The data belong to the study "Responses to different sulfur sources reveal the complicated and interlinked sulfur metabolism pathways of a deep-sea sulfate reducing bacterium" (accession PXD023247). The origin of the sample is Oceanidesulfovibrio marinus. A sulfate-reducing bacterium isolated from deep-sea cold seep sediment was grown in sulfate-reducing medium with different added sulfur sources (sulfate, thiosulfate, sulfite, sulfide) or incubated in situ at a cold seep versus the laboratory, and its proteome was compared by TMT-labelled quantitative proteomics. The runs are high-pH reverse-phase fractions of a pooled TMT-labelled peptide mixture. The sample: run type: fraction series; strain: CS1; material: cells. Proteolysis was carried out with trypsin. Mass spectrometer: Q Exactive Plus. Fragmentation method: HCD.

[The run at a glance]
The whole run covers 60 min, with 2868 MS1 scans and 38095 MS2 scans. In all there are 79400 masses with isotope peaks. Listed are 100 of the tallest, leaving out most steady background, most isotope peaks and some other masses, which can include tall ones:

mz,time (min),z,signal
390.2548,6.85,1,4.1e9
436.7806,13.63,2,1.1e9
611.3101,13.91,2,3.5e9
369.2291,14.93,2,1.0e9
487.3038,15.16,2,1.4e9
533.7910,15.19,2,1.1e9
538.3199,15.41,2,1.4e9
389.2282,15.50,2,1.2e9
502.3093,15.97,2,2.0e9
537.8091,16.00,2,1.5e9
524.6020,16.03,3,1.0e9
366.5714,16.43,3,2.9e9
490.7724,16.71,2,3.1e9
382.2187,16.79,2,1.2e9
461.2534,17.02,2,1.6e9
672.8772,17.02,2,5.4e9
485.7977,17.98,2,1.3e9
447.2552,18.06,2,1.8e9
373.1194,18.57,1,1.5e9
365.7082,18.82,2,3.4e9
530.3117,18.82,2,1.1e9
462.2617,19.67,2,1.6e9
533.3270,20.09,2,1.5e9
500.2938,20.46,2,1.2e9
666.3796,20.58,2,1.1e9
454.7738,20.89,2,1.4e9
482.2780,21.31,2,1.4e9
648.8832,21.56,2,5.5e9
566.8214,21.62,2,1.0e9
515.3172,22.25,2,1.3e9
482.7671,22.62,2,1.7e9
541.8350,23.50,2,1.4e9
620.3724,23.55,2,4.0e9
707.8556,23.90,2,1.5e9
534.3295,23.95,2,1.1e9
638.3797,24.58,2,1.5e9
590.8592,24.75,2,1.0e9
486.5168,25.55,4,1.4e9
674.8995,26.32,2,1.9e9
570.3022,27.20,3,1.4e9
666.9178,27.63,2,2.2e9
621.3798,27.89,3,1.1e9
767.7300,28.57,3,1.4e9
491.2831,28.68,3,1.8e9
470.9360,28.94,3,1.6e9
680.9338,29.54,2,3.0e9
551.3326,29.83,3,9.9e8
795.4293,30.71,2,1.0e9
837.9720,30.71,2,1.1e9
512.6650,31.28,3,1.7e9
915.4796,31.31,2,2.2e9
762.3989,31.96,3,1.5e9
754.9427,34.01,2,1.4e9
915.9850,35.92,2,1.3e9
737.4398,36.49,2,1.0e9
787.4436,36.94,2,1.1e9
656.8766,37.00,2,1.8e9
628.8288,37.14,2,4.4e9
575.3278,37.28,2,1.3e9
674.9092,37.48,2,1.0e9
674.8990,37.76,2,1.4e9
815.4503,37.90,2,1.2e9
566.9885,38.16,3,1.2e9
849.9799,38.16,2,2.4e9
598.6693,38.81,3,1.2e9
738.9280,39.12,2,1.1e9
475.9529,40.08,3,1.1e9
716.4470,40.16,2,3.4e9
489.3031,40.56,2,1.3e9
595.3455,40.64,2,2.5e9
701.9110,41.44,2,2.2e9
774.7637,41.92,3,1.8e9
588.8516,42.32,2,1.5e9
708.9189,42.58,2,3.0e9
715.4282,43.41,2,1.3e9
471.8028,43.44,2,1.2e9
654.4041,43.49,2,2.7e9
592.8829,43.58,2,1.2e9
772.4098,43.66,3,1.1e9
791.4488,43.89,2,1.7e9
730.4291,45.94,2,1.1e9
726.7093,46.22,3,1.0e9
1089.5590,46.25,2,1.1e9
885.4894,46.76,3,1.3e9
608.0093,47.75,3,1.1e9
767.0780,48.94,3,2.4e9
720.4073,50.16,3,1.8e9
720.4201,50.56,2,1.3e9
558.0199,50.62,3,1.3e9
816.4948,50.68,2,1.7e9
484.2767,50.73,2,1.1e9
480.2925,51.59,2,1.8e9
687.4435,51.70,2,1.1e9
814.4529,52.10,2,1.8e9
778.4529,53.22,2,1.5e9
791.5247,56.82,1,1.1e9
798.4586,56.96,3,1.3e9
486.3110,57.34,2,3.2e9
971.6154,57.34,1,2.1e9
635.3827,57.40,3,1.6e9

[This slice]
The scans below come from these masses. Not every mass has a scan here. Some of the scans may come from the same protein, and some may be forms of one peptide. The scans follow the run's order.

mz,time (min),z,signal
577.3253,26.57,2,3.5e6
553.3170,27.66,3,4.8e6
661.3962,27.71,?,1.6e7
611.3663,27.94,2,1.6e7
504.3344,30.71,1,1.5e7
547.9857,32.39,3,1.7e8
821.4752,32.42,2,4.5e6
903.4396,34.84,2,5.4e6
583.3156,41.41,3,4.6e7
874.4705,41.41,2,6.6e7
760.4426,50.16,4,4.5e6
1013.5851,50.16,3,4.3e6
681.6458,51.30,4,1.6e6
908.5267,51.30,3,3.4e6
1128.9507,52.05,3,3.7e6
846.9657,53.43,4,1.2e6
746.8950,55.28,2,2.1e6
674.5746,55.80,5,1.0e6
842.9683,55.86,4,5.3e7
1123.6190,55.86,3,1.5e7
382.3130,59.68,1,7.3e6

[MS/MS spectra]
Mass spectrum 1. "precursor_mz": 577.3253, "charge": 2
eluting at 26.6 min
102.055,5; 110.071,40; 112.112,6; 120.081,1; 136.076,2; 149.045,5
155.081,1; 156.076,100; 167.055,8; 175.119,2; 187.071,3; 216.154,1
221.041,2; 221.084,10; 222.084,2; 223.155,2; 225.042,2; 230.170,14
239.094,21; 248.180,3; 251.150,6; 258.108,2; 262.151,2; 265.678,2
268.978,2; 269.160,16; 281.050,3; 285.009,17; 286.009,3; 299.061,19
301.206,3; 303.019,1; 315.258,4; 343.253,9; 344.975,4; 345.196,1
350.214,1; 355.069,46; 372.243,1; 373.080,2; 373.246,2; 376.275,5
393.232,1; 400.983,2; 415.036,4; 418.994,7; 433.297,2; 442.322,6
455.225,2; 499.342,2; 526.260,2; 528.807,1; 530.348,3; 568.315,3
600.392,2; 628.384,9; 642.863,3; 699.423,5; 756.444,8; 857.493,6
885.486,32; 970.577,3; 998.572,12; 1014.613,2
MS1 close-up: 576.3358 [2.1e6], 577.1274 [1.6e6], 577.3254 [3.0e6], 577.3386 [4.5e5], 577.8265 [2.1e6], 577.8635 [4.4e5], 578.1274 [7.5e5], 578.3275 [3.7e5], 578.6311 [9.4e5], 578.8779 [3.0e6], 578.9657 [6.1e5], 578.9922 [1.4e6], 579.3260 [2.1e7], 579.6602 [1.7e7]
Fragment ions: 156.076 y1 +H; 269.160 y2 +L; 455.225 y4 +GE; 526.260 y5 +A; 343.253 b1 +[TMT6plex]-I; 442.322 b2 +V; 499.342 b3 +G; 628.384 b4 +E; 699.423 b5 +A; 756.444 b6 +G; 885.486 b7 +E; 998.572 b8 +L; 251.150 y2-H2O; 315.258 a1; 600.392 a4; 857.493 a7; 970.577 a8; 568.315 precursor-H2O++; 187.071 GE internal; 258.108 GEA internal; 102.055 E immonium; 110.071 H immonium; 230.170 whole tag
Best hit: [TMT6plex]-IVGEAGELH
Probability correct: 0.99

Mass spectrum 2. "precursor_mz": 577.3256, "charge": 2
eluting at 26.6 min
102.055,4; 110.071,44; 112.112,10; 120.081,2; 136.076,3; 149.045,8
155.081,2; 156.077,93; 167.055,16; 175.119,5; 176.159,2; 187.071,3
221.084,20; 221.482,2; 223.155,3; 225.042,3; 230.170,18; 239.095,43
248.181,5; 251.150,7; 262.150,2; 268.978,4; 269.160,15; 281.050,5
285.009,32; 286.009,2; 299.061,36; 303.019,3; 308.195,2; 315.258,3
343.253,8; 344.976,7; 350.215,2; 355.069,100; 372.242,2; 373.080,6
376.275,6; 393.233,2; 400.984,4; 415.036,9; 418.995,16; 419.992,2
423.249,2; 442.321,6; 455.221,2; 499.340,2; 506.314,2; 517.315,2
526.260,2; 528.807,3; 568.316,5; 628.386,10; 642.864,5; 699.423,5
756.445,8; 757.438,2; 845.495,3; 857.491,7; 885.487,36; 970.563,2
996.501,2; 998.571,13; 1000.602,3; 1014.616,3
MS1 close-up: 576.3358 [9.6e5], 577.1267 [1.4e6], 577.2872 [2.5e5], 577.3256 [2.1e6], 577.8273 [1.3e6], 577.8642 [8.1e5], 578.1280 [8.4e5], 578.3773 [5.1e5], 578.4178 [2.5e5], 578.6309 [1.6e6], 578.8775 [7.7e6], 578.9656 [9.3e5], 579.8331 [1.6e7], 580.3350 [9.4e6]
The same precursor as scan 1 and at about the same time. Shared peaks include that scan's b5, b6, b7, b8, y1, y2, y4 and y5.
Fragment ions: 156.077 y1 +H; 269.160 y2 +L; 455.221 y4 +GE; 526.260 y5 +A; 343.253 b1 +[TMT6plex]-I; 442.321 b2 +V; 499.340 b3 +G; 628.386 b4 +E; 699.423 b5 +A; 756.445 b6 +G; 885.487 b7 +E; 998.571 b8 +L; 251.150 y2-H2O; 315.258 a1; 857.491 a7; 568.316 precursor-H2O++; 102.055 E immonium; 110.071 H immonium; 230.170 whole tag
Best hit: [TMT6plex]-IVGEAGELH
Probability correct: 0.99

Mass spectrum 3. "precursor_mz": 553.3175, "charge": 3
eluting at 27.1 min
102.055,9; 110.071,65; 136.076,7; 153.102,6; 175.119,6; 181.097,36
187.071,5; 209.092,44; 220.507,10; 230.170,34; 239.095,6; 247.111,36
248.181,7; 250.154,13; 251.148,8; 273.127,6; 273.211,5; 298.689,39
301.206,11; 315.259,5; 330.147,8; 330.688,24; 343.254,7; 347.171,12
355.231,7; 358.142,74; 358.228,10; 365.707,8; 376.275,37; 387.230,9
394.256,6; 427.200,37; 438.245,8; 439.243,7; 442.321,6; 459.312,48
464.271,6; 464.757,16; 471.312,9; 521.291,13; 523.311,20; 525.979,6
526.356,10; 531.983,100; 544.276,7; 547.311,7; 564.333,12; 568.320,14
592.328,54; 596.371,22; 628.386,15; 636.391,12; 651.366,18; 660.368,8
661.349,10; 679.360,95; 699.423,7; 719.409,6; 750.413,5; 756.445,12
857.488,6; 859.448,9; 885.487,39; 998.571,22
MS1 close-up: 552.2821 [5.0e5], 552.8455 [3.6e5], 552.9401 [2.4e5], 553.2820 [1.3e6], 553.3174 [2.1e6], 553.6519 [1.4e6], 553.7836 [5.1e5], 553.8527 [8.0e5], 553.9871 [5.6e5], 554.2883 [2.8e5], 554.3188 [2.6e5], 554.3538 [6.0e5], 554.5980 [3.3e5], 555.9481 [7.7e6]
Compared with scan 2, the neutral mass is about 504.29 Da heavier. The peaks in common include scan 2's b1, b2, b4, b5, b6, b7 and b8. Shifted by that mass: that scan's y1 to 660.368 (y3 here).
Fragment ions: 376.275 y1 +K[TMT6plex]; 523.311 y2 +M[Oxidation]; 660.368 y3 +H; 330.688 y3++; 387.230 y4++ +L; 343.254 b1 +[TMT6plex]-I; 442.321 b2 +V; 628.386 b4 +GE; 699.423 b5 +A; 756.445 b6 +G; 885.487 b7 +E; 998.571 b8 +L; 568.320 b9++ +H; 459.312 y2-CH4SO; 596.371 y3-CH4SO; 298.689 y3-CH4SO++; 355.231 y4-CH4SO++; 315.259 a1; 857.488 a7; 531.983 precursor-CH4SO+++; 547.311 precursor-H2O+++; 102.055 E immonium; 110.071 H immonium; 230.170 whole tag
Best hit: [TMT6plex]-IVGEAGELHM[Oxidation]K[TMT6plex]
Probability correct: 0.99

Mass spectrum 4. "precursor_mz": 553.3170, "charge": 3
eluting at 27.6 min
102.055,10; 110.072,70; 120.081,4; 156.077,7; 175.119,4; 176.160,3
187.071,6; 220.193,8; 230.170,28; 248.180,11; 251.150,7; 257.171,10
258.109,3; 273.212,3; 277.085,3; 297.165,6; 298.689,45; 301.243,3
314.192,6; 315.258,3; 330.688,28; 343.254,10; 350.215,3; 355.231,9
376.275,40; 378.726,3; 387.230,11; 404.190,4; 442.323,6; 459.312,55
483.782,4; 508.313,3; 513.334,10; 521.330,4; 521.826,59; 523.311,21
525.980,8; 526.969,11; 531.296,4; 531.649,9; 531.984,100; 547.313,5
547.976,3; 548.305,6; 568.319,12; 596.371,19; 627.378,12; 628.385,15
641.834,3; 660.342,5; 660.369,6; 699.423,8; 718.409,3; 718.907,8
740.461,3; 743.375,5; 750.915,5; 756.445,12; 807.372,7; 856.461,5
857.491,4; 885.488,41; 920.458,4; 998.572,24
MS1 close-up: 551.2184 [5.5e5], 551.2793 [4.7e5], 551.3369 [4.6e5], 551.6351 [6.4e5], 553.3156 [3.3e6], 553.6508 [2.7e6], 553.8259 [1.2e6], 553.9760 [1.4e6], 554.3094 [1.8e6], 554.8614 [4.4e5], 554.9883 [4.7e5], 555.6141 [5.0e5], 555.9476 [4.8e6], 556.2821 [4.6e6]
The same precursor as scan 3. The peaks in common include that scan's b7, b8, b9++, y1, y2, y3, y3++ and y4++.
Fragment ions: 376.275 y1 +K[TMT6plex]; 523.311 y2 +M[Oxidation]; 660.369 y3 +H; 330.688 y3++; 387.230 y4++ +L; 343.254 b1 +[TMT6plex]-I; 442.323 b2 +V; 628.385 b4 +GE; 699.423 b5 +A; 756.445 b6 +G; 885.488 b7 +E; 998.572 b8 +L; 568.319 b9++ +H; 641.834 b10++ +M[Oxidation]; 459.312 y2-CH4SO; 596.371 y3-CH4SO; 298.689 y3-CH4SO++; 355.231 y4-CH4SO++; 315.258 a1; 857.491 a7; 531.984 precursor-CH4SO+++; 547.313 precursor-H2O+++; 258.109 GEA internal; 102.055 E immonium; 110.072 H immonium; 230.170 whole tag
Best hit: [TMT6plex]-IVGEAGELHM[Oxidation]K[TMT6plex]
Probability correct: 0.99

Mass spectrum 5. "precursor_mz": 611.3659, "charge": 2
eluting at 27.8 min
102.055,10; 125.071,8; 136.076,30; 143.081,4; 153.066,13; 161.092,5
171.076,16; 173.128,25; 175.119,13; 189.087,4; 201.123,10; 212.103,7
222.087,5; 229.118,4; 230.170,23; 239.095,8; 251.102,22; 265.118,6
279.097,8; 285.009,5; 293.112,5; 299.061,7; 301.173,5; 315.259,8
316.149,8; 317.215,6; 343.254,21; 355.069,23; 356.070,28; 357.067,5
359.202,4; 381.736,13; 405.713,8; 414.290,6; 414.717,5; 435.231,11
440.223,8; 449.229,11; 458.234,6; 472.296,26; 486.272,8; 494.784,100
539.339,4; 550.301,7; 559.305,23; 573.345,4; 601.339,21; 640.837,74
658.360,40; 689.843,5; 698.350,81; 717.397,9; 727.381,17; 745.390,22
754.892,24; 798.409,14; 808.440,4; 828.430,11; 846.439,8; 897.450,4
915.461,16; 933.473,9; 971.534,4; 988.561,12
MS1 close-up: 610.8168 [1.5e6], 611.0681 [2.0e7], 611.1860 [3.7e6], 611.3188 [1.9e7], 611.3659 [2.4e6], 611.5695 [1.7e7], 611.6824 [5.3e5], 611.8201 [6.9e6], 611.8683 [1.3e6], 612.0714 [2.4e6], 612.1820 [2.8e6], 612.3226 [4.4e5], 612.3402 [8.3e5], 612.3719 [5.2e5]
Fragment ions: 539.339 y2 +YK[TMT6plex]; 808.440 y5 +PGD; 343.254 b1 +[TMT6plex]-L; 414.290 b2 +A; 315.259 a1; 136.076 Y immonium; 230.170 whole tag
Best hit: [TMT6plex]-LAPGDYK[TMT6plex]
Probability correct: 0.90
Probably mixed in: [TMT6plex]-IEEGSTSLDYEPEETK[TMT6plex]R/4 at m/z 611.07, with 175.119 y1; 472.296 b2; 601.339 b3; 658.360 b4; 745.390 b5; 846.439 b6; 933.473 b7; 988.561 y6

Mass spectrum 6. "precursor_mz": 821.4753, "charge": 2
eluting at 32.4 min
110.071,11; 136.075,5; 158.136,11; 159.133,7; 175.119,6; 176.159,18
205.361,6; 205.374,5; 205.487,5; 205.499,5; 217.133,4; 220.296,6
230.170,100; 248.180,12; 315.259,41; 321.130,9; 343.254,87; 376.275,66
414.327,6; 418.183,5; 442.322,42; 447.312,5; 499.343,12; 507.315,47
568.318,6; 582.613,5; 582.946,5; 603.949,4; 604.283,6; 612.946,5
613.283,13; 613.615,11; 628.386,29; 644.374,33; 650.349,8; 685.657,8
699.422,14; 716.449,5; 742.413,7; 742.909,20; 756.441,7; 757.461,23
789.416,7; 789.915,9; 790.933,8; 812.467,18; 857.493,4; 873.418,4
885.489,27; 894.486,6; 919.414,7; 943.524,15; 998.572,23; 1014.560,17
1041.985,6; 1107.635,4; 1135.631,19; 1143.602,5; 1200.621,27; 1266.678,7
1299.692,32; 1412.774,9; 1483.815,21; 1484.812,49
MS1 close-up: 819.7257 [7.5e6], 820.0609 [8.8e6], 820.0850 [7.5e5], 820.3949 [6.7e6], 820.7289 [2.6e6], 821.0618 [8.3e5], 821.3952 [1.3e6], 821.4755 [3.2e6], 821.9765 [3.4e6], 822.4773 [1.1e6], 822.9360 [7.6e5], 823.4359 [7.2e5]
Compared with scan 4, this peptide measures about 15.99 Da lighter. Recurring here: that scan's b2, b4, b5, b6, b7, b8, b9++ and y1. Shifted by that mass: that scan's y2 to 507.315, y3 to 644.374.
Fragment ions: 376.275 y1 +K[TMT6plex]; 507.315 y2 +M; 644.374 y3 +H; 757.461 y4 +L; 943.524 y6 +GE; 1014.560 y7 +A; 1143.602 y8 +E; 1200.621 y9 +G; 1299.692 y10 +V; 650.349 y10++; 343.254 b1 +[TMT6plex]-I; 442.322 b2 +V; 499.343 b3 +G; 628.386 b4 +E; 699.422 b5 +A; 756.441 b6 +G; 885.489 b7 +E; 998.572 b8 +L; 1135.631 b9 +H; 568.318 b9++; 1266.678 b10 +M; 315.259 a1; 414.327 a2; 857.493 a7; 1107.635 a9; 812.467 precursor-H2O++; 110.071 H immonium; 230.170 whole tag
Best hit: [TMT6plex]-IVGEAGELHMK[TMT6plex]
Probability correct: 0.99

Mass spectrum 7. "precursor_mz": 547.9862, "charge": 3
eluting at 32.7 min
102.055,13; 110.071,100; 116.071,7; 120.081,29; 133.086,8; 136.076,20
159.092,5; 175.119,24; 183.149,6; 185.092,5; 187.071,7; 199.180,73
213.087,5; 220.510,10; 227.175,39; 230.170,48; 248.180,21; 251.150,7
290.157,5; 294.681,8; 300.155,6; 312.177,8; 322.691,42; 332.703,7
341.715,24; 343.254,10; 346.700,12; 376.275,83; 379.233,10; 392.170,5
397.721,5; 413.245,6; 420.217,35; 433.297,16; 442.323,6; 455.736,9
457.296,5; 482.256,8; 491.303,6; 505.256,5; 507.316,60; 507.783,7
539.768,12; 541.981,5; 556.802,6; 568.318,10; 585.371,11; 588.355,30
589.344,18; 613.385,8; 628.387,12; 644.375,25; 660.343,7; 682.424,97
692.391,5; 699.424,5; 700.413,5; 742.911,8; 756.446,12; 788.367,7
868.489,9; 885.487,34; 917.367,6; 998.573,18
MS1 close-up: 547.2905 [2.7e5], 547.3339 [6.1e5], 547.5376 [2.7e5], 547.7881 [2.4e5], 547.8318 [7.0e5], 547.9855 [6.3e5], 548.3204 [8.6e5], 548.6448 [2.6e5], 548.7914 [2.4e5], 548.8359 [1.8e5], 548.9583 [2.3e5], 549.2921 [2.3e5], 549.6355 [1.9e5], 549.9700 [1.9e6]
Same neutral mass as scan 6, at another charge and at about the same time. Shared peaks include that scan's b5, b6, b7, b8, b9++, y1, y2 and y3.
Fragment ions: 376.275 y1 +K[TMT6plex]; 507.316 y2 +M; 644.375 y3 +H; 322.691 y3++; 379.233 y4++ +L; 507.783 y7++ +AGE; 343.254 b1 +[TMT6plex]-I; 442.323 b2 +V; 628.387 b4 +GE; 699.424 b5 +A; 756.446 b6 +G; 885.487 b7 +E; 998.573 b8 +L; 568.318 b9++ +H; 868.489 y5-H2O; 541.981 precursor-H2O+++; 300.155 GEL internal; 102.055 E immonium; 110.071 H immonium; 230.170 whole tag
Best hit: [TMT6plex]-IVGEAGELHMK[TMT6plex]
Probability correct: 0.99

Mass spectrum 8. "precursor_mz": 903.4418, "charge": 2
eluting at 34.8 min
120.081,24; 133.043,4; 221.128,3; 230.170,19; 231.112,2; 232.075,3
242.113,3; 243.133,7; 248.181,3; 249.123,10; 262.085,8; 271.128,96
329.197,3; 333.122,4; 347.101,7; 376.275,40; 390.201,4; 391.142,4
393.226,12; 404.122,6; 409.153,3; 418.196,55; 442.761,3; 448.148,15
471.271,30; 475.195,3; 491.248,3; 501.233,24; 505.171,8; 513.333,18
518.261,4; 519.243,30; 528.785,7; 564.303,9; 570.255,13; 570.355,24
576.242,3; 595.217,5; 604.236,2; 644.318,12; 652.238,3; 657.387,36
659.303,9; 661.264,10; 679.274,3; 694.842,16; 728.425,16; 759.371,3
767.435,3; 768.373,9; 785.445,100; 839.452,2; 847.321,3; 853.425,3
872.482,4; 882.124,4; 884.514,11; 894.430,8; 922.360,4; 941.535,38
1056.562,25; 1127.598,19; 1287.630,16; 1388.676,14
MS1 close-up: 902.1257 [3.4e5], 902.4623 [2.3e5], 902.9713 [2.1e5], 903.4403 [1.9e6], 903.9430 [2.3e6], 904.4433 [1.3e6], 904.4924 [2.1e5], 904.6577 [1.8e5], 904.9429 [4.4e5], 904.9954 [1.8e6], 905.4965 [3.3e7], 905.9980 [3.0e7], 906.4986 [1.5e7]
Fragment ions: no ion series assigned
Best hit: none found

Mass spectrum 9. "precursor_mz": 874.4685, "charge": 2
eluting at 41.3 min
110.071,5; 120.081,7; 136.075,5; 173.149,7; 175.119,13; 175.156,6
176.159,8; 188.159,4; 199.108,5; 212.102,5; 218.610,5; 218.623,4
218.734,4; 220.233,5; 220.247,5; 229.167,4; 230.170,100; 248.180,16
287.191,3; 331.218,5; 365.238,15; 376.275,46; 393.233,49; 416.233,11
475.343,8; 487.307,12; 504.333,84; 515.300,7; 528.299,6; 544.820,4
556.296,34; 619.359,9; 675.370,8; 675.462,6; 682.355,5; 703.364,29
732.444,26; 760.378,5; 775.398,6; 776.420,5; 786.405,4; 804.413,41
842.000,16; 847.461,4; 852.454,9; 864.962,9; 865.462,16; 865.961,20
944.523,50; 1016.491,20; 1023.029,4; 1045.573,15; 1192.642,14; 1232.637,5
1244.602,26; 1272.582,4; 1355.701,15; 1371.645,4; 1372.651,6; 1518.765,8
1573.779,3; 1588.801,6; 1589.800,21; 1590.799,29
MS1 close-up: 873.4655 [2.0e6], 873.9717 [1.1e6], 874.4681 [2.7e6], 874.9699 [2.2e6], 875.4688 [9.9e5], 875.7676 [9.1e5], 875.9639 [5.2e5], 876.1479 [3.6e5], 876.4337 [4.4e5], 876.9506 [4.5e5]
Fragment ions: 376.275 y1 +K[TMT6plex]; 504.333 y2 +Q; 619.359 y3 +D; 732.444 y4 +I; 944.523 y6 +PD; 1045.573 y7 +T; 1192.642 y8 +F; 1355.701 y9 +Y; 393.233 b1 +[TMT6plex]-Y; 556.296 b2 +Y; 703.364 b3 +F; 804.413 b4 +T; 1016.491 b6 +PD; 1244.602 b8 +ID; 1372.651 b9 +Q; 487.307 y2-NH3; 786.405 b4-H2O; 365.238 a1; 528.299 a2; 675.370 a3; 776.420 a4; 865.462 precursor-H2O++; 865.961 precursor-NH3++; 199.108 TP internal; 120.081 F immonium; 136.075 Y immonium; 230.170 whole tag
Best hit: [TMT6plex]-YYFTPDIDQK[TMT6plex]
Probability correct: 0.99

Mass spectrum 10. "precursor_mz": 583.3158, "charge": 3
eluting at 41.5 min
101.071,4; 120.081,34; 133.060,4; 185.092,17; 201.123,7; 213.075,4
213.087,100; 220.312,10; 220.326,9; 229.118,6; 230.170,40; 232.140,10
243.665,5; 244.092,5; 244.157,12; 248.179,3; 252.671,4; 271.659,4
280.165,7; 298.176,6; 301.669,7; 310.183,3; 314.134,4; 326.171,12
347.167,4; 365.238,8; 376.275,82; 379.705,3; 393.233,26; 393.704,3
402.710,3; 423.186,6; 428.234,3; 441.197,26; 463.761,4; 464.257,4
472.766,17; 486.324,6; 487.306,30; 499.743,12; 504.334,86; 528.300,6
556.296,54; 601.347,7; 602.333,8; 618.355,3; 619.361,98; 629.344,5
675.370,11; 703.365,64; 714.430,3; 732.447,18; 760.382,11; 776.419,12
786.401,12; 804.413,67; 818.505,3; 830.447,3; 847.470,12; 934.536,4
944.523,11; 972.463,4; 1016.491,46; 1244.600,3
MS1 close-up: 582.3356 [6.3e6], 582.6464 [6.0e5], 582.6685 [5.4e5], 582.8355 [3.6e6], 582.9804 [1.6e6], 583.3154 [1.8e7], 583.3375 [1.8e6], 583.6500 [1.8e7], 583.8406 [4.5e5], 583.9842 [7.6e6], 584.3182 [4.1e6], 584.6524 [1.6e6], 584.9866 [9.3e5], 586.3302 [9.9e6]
Same neutral mass as scan 9, at another charge and at about the same time. The peaks in common include scan 9's b4, b6, b8, y1, y2, y3, y4 and y6.
Fragment ions: 376.275 y1 +K[TMT6plex]; 504.334 y2 +Q; 252.671 y2++; 619.361 y3 +D; 310.183 y3++; 732.447 y4 +I; 847.470 y5 +D; 944.523 y6 +P; 472.766 y6++; 393.233 b1 +[TMT6plex]-Y; 556.296 b2 +Y; 703.365 b3 +F; 804.413 b4 +T; 1016.491 b6 +PD; 1244.600 b8 +ID; 486.324 y2-H2O; 487.306 y2-NH3; 244.157 y2-NH3++; 601.347 y3-H2O; 602.333 y3-NH3; 301.669 y3-NH3++; 714.430 y4-H2O; 830.447 y5-NH3; 463.761 y6-H2O++; 464.257 y6-NH3++; 786.401 b4-H2O; 365.238 a1; 528.300 a2; 675.370 a3; 776.419 a4; 185.092 PD-CO internal; 201.123 DI-CO internal; 213.087 PD internal; 229.118 DI internal; 244.092 DQ internal; 314.134 TPD internal; 326.171 PDI internal; 441.197 PDID internal; 101.071 Q immonium; 120.081 F immonium; 230.170 whole tag
Best hit: [TMT6plex]-YYFTPDIDQK[TMT6plex]
Probability correct: 0.99

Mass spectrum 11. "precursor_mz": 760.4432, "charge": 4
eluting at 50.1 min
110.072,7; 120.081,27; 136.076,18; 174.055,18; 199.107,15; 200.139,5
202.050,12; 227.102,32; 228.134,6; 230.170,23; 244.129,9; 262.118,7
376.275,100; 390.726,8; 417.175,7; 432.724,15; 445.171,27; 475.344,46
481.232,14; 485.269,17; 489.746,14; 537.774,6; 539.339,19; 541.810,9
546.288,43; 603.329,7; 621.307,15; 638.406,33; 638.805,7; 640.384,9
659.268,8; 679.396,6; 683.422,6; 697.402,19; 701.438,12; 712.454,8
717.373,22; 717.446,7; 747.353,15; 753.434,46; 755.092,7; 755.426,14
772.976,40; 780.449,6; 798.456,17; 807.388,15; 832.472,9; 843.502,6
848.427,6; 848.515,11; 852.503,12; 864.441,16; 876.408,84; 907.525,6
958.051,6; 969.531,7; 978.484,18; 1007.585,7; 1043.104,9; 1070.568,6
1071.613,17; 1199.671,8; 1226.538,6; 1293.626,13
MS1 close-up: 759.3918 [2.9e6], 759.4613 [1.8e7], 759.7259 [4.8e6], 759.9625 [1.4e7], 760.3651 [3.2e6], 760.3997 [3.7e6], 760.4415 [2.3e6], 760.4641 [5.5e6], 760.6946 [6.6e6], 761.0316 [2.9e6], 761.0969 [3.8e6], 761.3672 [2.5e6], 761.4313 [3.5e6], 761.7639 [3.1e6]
Fragment ions: 376.275 y1 +K[TMT6plex]; 539.339 y2 +Y; 640.384 y3 +T; 697.402 y4 +G; 798.456 y5 +T; 701.438 b5; 848.515 b6 +F; 772.976 b10++; 907.525 b13++ +PGD; 958.051 b14++ +T; 1007.585 b15++ +V; 1043.104 b16++ +A; 1071.613 b17++ +G; 679.396 y4-H2O; 780.449 y5-H2O; 390.726 y5-H2O++; 683.422 b5-H2O; 228.134 VAG internal; 120.081 F immonium; 136.076 Y immonium; 230.170 whole tag
Best hit: [TMT6plex]-TGVLTFPELK[TMT6plex]PGDTVAGVTGTYK[TMT6plex]
Probability correct: 0.99

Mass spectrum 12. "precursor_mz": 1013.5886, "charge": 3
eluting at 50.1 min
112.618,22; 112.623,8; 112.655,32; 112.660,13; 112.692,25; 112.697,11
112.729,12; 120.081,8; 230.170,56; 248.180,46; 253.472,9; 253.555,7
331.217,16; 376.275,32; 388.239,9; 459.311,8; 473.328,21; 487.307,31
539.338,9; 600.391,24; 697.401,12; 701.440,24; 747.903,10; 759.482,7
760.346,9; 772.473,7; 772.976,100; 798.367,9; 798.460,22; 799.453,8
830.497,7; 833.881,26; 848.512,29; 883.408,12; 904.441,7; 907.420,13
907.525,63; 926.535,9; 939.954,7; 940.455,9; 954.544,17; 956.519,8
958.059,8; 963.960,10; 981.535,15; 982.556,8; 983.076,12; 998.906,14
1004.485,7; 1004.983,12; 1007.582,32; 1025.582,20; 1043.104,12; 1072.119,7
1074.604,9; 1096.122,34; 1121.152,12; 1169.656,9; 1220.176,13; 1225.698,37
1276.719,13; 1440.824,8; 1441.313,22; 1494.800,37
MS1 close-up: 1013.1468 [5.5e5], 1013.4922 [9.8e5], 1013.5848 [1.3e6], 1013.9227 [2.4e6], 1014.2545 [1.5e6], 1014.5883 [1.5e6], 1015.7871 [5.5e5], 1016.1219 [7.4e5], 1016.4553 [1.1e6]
Same neutral mass as scan 11, in a different charge state and at about the same time. Recurring here: that scan's b13++, b14++, b15++, b16++, y1, y2, y4 and y5.
Fragment ions: 376.275 y1 +K[TMT6plex]; 539.338 y2 +Y; 697.401 y4 +GT; 798.460 y5 +T; 954.544 y7 +GV; 1025.582 y8 +A; 1225.698 y10 +TV; 1494.800 y13 +PGD; 747.903 y13++; 926.535 y14++ +K[TMT6plex]; 983.076 y15++ +L; 1096.122 y17++ +PE; 1169.656 y18++ +F; 1220.176 y19++ +T; 1276.719 y20++ +L; 331.217 b1 +[TMT6plex]-T; 388.239 b2 +G; 487.307 b3 +V; 600.391 b4 +L; 701.440 b5 +T; 848.512 b6 +F; 1074.604 b8 +PE; 772.976 b10++ +LK[TMT6plex]; 907.525 b13++ +PGD; 958.059 b14++ +T; 1007.582 b15++ +V; 1043.104 b16++ +A; 1121.152 b18++ +GV; 830.497 b6-H2O; 459.311 a3; 120.081 F immonium; 230.170 whole tag
Best hit: [TMT6plex]-TGVLTFPELK[TMT6plex]PGDTVAGVTGTYK[TMT6plex]
Probability correct: 0.99

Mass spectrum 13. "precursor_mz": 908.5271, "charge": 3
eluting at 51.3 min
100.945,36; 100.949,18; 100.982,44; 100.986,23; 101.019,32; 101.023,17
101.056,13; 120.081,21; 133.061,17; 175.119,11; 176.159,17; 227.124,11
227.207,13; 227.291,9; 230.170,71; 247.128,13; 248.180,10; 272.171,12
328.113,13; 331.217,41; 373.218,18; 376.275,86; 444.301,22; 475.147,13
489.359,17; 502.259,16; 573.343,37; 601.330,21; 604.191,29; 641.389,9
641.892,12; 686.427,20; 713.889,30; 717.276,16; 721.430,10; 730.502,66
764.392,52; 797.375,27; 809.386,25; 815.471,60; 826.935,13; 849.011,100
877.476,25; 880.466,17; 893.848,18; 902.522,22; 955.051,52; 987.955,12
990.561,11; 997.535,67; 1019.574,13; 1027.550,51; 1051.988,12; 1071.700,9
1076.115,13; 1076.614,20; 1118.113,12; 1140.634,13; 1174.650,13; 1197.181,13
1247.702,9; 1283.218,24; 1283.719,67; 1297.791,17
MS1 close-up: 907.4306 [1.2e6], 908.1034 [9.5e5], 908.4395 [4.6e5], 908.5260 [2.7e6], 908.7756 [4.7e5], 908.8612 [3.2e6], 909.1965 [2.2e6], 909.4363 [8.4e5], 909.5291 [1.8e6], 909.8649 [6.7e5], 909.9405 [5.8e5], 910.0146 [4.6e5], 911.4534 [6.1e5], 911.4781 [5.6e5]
Fragment ions: 376.275 y1 +K[TMT6plex]; 489.359 y2 +I; 730.502 y4 +QL; 1071.700 y7 +LID; 1297.791 y9 +PE; 849.011 y13++; 955.051 y15++ +PD; 1019.574 y16++ +E; 1076.115 y17++ +I; 1140.634 y18++ +E; 1197.181 y19++ +I; 331.217 b1 +[TMT6plex]-T; 444.301 b2 +I; 573.343 b3 +E; 686.427 b4 +I; 815.471 b5 +E; 1027.550 b7 +PD; 713.889 b11++; 826.935 b13++ +PE; 997.535 b16++ +LID; 1118.113 b18++ +QL; 1174.650 b19++ +I; 902.522 precursor-H2O+++; 230.170 whole tag; 1076.614 y17++ iso1
Best hit: [TMT6plex]-TIEIEPDTAARPELIDQLIK[TMT6plex]
Probability correct: 0.99

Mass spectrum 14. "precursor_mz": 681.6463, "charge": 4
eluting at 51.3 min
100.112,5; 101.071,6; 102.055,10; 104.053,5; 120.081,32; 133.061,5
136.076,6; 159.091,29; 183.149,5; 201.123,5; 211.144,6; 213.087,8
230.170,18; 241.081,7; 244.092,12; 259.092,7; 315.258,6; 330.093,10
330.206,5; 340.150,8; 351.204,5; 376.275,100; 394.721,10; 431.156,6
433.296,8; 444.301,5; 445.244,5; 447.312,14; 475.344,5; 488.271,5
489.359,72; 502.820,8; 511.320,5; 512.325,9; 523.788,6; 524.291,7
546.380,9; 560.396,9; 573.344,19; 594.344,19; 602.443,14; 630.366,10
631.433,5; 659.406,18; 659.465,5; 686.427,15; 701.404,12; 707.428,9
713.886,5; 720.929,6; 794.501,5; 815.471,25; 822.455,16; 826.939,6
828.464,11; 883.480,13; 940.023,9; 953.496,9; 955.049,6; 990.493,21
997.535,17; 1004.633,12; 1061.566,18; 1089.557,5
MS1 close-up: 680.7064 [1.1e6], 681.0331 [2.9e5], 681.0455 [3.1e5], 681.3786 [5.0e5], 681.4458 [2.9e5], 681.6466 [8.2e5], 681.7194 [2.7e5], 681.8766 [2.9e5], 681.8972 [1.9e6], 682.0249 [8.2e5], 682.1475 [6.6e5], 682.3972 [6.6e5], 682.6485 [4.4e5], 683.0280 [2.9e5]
The same neutral mass as scan 13, at another charge and at about the same time. Shared peaks include that scan's b4, b5, b11++, b13++, b16++, y1, y2 and y15++.
Fragment ions: 376.275 y1 +K[TMT6plex]; 489.359 y2 +I; 602.443 y3 +L; 955.049 y15++; 444.301 b2 +[TMT6plex]-TI; 573.344 b3 +E; 686.427 b4 +I; 815.471 b5 +E; 713.886 b11++; 826.939 b13++ +PE; 883.480 b14++ +L; 940.023 b15++ +I; 997.535 b16++ +D; 1061.566 b17++ +Q; 213.087 PD internal; 244.092 DQ internal; 101.071 Q immonium; 102.055 E immonium; 230.170 whole tag
Best hit: [TMT6plex]-TIEIEPDTAARPELIDQLIK[TMT6plex]
Probability correct: 0.99

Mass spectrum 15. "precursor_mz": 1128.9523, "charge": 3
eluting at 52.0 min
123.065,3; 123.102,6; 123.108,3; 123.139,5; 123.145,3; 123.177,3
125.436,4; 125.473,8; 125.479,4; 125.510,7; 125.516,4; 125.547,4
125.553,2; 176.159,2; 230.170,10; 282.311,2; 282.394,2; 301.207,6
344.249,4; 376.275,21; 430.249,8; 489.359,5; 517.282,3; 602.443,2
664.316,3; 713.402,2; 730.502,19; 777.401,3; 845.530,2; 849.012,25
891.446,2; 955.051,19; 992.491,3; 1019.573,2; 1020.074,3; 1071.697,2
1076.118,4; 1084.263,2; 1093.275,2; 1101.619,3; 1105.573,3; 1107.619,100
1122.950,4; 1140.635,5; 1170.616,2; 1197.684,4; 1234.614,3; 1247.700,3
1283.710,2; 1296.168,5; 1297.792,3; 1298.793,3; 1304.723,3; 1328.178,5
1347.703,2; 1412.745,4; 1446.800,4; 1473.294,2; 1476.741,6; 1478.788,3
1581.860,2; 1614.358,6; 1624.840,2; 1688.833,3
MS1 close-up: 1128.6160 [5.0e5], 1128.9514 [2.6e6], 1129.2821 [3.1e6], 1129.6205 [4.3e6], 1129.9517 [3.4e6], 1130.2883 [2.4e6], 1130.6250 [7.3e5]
Compared with scan 13, this peptide measures about 661.28 Da heavier. Shared peaks include that scan's y4, y7, y9, y13++, y15++, y16++, y17++ and y18++. Shifted by that mass: scan 13's b1 to 992.491 (b7 here), b2 to 1105.573 (b8 here), b3 to 1234.614 (b9 here), b4 to 1347.703 (b10 here), b5 to 1476.741 (b11 here).
Fragment ions: 376.275 y1 +K[TMT6plex]; 489.359 y2 +I; 602.443 y3 +L; 730.502 y4 +Q; 845.530 y5 +D; 1071.697 y7 +LI; 1297.792 y9 +PE; 849.012 y13++; 955.051 y15++ +PD; 1019.573 y16++ +E; 1076.118 y17++ +I; 1140.635 y18++ +E; 1247.700 y20++ +TI; 1304.723 y21++ +N; 301.207 b1 +[TMT6plex]-A; 430.249 b2 +E; 517.282 b3 +S; 664.316 b4 +M[Oxidation]; 777.401 b5 +L; 891.446 b6 +N; 992.491 b7 +T; 1105.573 b8 +I; 1234.614 b9 +E; 1347.703 b10 +I; 1476.741 b11 +E; 1688.833 b13 +PD; 1328.178 b22++; 713.402 b5-CH4SO; 1170.616 b9-CH4SO; 1283.710 b10-CH4SO; 1412.745 b11-CH4SO; 1107.619 precursor-CH4SO+++; 1122.950 precursor-H2O+++; 230.170 whole tag; 1020.074 y16++ iso1; 1298.793 y9 iso1
Best hit: [TMT6plex]-AESM[Oxidation]LNTIEIEPDTAARPELIDQLIK[TMT6plex]
Probability correct: 0.99

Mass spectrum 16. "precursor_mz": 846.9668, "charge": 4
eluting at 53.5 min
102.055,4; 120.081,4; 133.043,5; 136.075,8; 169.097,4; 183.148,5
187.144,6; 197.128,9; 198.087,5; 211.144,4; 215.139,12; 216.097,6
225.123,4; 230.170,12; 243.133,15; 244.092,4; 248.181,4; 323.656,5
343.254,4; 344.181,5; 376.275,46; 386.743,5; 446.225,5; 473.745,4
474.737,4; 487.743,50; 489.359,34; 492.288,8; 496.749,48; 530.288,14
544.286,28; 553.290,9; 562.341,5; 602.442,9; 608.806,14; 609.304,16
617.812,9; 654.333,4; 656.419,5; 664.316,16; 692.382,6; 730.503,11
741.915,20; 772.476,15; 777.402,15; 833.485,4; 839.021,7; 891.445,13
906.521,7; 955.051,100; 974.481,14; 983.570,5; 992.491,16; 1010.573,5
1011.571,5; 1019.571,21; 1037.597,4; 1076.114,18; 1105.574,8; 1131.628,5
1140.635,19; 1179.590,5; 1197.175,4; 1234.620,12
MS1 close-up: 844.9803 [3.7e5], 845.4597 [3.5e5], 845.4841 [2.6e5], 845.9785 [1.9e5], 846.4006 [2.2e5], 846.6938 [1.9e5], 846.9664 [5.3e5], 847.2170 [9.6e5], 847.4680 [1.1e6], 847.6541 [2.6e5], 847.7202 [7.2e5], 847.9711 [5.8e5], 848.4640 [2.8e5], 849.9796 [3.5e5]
The same neutral mass as scan 15, in a different charge state, but 2 min later. Shared peaks include that scan's y1, y2, y3, y4, y15++, y16++, y17++ and y18++.
Fragment ions: 376.275 y1 +K[TMT6plex]; 489.359 y2 +I; 602.442 y3 +L; 730.503 y4 +Q; 906.521 y14++; 955.051 y15++ +P; 1019.571 y16++ +E; 1076.114 y17++ +I; 1140.635 y18++ +E; 1197.175 y19++ +I; 664.316 b4; 777.402 b5 +L; 891.445 b6 +N; 992.491 b7 +T; 1105.574 b8 +I; 1234.620 b9 +E; 1010.573 y16-H2O++; 1131.628 y18-H2O++; 974.481 b7-H2O; 187.144 TI-CO internal; 197.128 TI-H2O internal; 198.087 NT-H2O internal; 215.139 TI internal; 216.097 NT internal; 225.123 IE-H2O internal; 243.133 IE internal; 244.092 DQ internal; 344.181 TIE internal; 102.055 E immonium; 230.170 whole tag
Best hit: [TMT6plex]-AESM[Oxidation]LNTIEIEPDTAARPELIDQLIK[TMT6plex]
Probability correct: 0.99

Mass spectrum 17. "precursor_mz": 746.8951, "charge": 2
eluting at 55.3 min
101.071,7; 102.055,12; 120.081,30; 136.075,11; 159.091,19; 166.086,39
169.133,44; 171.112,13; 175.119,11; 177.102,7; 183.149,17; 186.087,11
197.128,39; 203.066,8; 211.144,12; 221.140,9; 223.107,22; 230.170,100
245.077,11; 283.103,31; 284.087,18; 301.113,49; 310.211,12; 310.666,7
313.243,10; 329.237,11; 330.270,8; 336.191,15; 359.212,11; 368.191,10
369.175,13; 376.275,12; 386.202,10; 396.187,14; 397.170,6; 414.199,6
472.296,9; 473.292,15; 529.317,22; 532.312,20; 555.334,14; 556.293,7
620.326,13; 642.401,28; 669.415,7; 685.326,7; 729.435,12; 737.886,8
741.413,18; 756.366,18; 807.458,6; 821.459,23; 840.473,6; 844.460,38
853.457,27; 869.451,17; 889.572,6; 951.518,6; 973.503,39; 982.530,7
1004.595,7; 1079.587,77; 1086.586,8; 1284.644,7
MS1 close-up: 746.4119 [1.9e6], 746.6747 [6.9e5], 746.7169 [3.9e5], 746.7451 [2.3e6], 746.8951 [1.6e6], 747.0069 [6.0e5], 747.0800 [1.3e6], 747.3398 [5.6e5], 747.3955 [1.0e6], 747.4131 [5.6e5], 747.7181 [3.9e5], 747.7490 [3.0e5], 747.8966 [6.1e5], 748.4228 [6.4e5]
Fragment ions: 175.119 y1 +R; 556.293 y4 +SFF; 685.326 y5 +E; 756.366 y6 +A; 869.451 y7 +L; 982.530 y8 +L; 1079.587 y9 +P; 186.087 b2 +QG; 301.113 b3 +D; 414.199 b4 +I; 283.103 b3-H2O; 284.087 b3-NH3; 396.187 b4-H2O; 397.170 b4-NH3; 101.071 a1; 386.202 a4; 737.886 precursor-H2O++; 102.055 E immonium; 120.081 F immonium
Best hit: QGDIPLLAESFFR
Probability correct: 0.99

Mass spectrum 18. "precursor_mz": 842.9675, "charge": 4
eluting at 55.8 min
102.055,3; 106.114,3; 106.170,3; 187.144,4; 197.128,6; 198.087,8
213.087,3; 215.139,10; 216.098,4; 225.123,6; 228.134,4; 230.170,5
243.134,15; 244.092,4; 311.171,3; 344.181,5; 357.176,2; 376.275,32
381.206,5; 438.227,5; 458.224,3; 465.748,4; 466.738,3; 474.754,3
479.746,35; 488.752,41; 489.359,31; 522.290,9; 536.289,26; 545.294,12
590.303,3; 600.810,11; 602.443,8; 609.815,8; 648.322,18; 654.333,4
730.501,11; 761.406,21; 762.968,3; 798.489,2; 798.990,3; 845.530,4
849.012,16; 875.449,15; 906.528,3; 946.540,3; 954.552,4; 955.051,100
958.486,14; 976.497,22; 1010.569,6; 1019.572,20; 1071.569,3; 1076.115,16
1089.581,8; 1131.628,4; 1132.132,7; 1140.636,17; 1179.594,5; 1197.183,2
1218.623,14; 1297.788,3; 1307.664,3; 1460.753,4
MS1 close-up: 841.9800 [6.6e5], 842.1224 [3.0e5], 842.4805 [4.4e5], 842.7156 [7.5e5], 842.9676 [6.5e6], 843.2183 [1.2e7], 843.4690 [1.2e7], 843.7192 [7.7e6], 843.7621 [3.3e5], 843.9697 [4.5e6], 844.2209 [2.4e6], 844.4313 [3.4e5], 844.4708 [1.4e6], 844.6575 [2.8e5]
Against scan 15, the neutral mass is about 15.99 Da lighter. Shared peaks include that scan's y4, y5, y9, y13++, y15++, y16++, y17++ and y18++. Moved by the same mass: that scan's b4 to 648.322, b5 to 761.406, b6 to 875.449, b7 to 976.497, b8 to 1089.581.
Fragment ions: 376.275 y1 +K[TMT6plex]; 489.359 y2 +I; 602.443 y3 +L; 730.501 y4 +Q; 845.530 y5 +D; 1297.788 y9; 762.968 y11++ +AR; 798.489 y12++ +A; 849.012 y13++ +T; 906.528 y14++ +D; 955.051 y15++ +P; 1019.572 y16++ +E; 1076.115 y17++ +I; 1140.636 y18++ +E; 1197.183 y19++ +I; 648.322 b4; 761.406 b5 +L; 875.449 b6 +N; 976.497 b7 +T; 1089.581 b8 +I; 1218.623 b9 +E; 1460.753 b11 +IE; 946.540 y15-NH3++; 1010.569 y16-H2O++; 1131.628 y18-H2O++; 1132.132 y18-NH3++; 958.486 b7-H2O; 1071.569 b8-H2O; 187.144 TI-CO internal; 197.128 TI-H2O internal; 198.087 NT-H2O internal; 213.087 PD internal; 215.139 TI internal; 216.098 NT internal; 225.123 IE-H2O internal; 228.134 LN internal; 243.134 IE internal; 244.092 DQ internal; 344.181 TIE internal; 357.176 IDQ internal; 458.224 NTIE internal; 102.055 E immonium; 230.170 whole tag; 798.990 y12++ iso1
Best hit: [TMT6plex]-AESMLNTIEIEPDTAARPELIDQLIK[TMT6plex]
Probability correct: 0.99

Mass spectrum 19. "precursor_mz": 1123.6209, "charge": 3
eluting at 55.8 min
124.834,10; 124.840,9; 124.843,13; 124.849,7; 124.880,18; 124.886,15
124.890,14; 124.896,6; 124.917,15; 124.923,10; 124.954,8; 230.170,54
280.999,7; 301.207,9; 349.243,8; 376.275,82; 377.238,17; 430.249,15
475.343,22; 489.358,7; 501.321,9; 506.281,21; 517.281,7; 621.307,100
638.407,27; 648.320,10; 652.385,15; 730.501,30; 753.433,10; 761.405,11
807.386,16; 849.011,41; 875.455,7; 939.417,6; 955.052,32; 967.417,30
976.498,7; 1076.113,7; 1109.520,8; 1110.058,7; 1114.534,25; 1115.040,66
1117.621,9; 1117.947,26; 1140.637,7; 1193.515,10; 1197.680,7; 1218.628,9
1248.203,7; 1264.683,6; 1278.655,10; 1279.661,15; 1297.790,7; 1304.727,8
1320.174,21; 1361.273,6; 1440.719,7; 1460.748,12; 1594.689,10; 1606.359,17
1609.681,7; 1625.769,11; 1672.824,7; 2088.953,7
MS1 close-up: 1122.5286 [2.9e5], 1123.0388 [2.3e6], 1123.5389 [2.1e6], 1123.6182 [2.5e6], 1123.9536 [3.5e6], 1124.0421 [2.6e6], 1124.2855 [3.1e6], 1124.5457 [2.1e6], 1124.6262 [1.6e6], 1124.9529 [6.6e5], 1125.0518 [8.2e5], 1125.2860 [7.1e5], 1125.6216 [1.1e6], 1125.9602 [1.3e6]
Same neutral mass as scan 18, at another charge and at about the same time. Recurring here: that scan's y1, y2, y4, y9, y13++, y15++, y17++ and y18++.
Fragment ions: 376.275 y1 +K[TMT6plex]; 489.358 y2 +I; 730.501 y4 +QL; 1297.790 y9; 849.011 y13++; 955.052 y15++ +PD; 1076.113 y17++ +IE; 1140.637 y18++ +E; 1304.727 y21++ +NTI; 1361.273 y22++ +L; 301.207 b1 +[TMT6plex]-A; 430.249 b2 +E; 517.281 b3 +S; 648.320 b4 +M; 761.405 b5 +L; 875.455 b6 +N; 976.498 b7 +T; 1218.628 b9 +IE; 1460.748 b11 +IE; 1672.824 b13 +PD; 1320.174 b22++; 1117.621 precursor-H2O+++; 1117.947 precursor-NH3+++; 230.170 whole tag
Best hit: [TMT6plex]-AESMLNTIEIEPDTAARPELIDQLIK[TMT6plex]
Probability correct: 0.99

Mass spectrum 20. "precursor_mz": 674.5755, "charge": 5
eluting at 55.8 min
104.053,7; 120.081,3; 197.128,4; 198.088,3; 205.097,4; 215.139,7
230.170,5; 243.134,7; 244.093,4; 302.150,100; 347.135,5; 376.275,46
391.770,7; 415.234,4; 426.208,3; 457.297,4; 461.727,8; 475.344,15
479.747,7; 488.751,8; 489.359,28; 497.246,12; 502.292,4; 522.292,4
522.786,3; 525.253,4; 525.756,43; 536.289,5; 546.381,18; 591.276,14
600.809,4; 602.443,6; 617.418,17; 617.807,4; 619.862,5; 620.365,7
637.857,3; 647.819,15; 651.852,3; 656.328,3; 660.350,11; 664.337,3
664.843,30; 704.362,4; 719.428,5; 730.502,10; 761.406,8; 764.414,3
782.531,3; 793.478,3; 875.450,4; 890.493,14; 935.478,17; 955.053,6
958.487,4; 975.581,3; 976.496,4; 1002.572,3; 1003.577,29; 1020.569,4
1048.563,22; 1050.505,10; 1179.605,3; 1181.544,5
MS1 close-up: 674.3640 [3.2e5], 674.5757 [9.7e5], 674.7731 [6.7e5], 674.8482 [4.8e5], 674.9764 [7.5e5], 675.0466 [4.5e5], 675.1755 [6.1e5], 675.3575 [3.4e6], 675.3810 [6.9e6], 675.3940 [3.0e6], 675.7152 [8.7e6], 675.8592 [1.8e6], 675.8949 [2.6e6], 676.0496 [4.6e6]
The same neutral mass as scan 18, at another charge and at about the same time. Recurring here: scan 18's b5, b6, b7, y1, y2, y3, y4 and y15++.
Fragment ions: 376.275 y1 +K[TMT6plex]; 489.359 y2 +I; 602.443 y3 +L; 730.502 y4 +Q; 955.053 y15++; 761.406 b5; 875.450 b6 +N; 976.496 b7 +T; 958.487 b7-H2O; 104.053 M immonium; 230.170 whole tag
Best hit: [TMT6plex]-AESMLNTIEIEPDTAARPELIDQLIK[TMT6plex]
Probability correct: 0.90

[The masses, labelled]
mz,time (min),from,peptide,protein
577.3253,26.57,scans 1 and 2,[TMT6plex]-IVGEAGELH,Transmembrane protein (Alph_Pro_TM) (A0ABX6NHS3)
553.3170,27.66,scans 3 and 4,[TMT6plex]-IVGEAGELHM[Oxidation]K[TMT6plex],Transmembrane protein (Alph_Pro_TM) (A0ABX6NHS3)
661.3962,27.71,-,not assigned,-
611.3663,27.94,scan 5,[TMT6plex]-LAPGDYK[TMT6plex],Transmembrane protein (Alph_Pro_TM) (A0ABX6NHS3)
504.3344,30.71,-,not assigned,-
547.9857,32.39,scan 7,[TMT6plex]-IVGEAGELHMK[TMT6plex],Transmembrane protein (Alph_Pro_TM) (A0ABX6NHS3)
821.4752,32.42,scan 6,[TMT6plex]-IVGEAGELHMK[TMT6plex],Transmembrane protein (Alph_Pro_TM) (A0ABX6NHS3)
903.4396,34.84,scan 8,not assigned,-
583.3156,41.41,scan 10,[TMT6plex]-YYFTPDIDQK[TMT6plex],Biotin attachment protein (A0ABX6NCS3)
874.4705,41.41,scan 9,[TMT6plex]-YYFTPDIDQK[TMT6plex],Biotin attachment protein (A0ABX6NCS3)
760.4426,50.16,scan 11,[TMT6plex]-TGVLTFPELK[TMT6plex]PGDTVAGVTGTYK[TMT6plex],Biotin attachment protein (A0ABX6NCS3)
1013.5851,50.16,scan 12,[TMT6plex]-TGVLTFPELK[TMT6plex]PGDTVAGVTGTYK[TMT6plex],Biotin attachment protein (A0ABX6NCS3)
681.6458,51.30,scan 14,[TMT6plex]-TIEIEPDTAARPELIDQLIK[TMT6plex],Transmembrane protein (Alph_Pro_TM) (A0ABX6NHS3)
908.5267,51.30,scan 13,[TMT6plex]-TIEIEPDTAARPELIDQLIK[TMT6plex],Transmembrane protein (Alph_Pro_TM) (A0ABX6NHS3)
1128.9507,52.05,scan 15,[TMT6plex]-AESM[Oxidation]LNTIEIEPDTAARPELIDQLIK[TMT6plex],Transmembrane protein (Alph_Pro_TM) (A0ABX6NHS3)
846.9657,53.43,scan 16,[TMT6plex]-AESM[Oxidation]LNTIEIEPDTAARPELIDQLIK[TMT6plex],Transmembrane protein (Alph_Pro_TM) (A0ABX6NHS3)
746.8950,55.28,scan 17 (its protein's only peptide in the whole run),QGDIPLLAESFFR,PAS domain S-box protein (A0A6P1ZER2) (rests on one peptide)
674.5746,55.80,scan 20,[TMT6plex]-AESMLNTIEIEPDTAARPELIDQLIK[TMT6plex],Transmembrane protein (Alph_Pro_TM) (A0ABX6NHS3)
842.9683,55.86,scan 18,[TMT6plex]-AESMLNTIEIEPDTAARPELIDQLIK[TMT6plex],Transmembrane protein (Alph_Pro_TM) (A0ABX6NHS3)
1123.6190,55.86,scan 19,[TMT6plex]-AESMLNTIEIEPDTAARPELIDQLIK[TMT6plex],Transmembrane protein (Alph_Pro_TM) (A0ABX6NHS3)
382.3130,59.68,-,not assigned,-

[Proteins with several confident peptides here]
- Scans 1, 2, 3, 4, 5, 6, 7, 13, 14, 15, 16, 18, 19 and 20: 5 peptides of Transmembrane protein (Alph_Pro_TM) (E8L03_12550, A0ABX6NHS3). These scans cover residues 62-72, 117-142 and 179-185 of its 252 residues.
- Scans 9, 10, 11 and 12: 2 peptides of Biotin attachment protein (E8L03_05445, A0ABX6NCS3). These scans cover residues 26-48 and 125-134 of its 216 residues.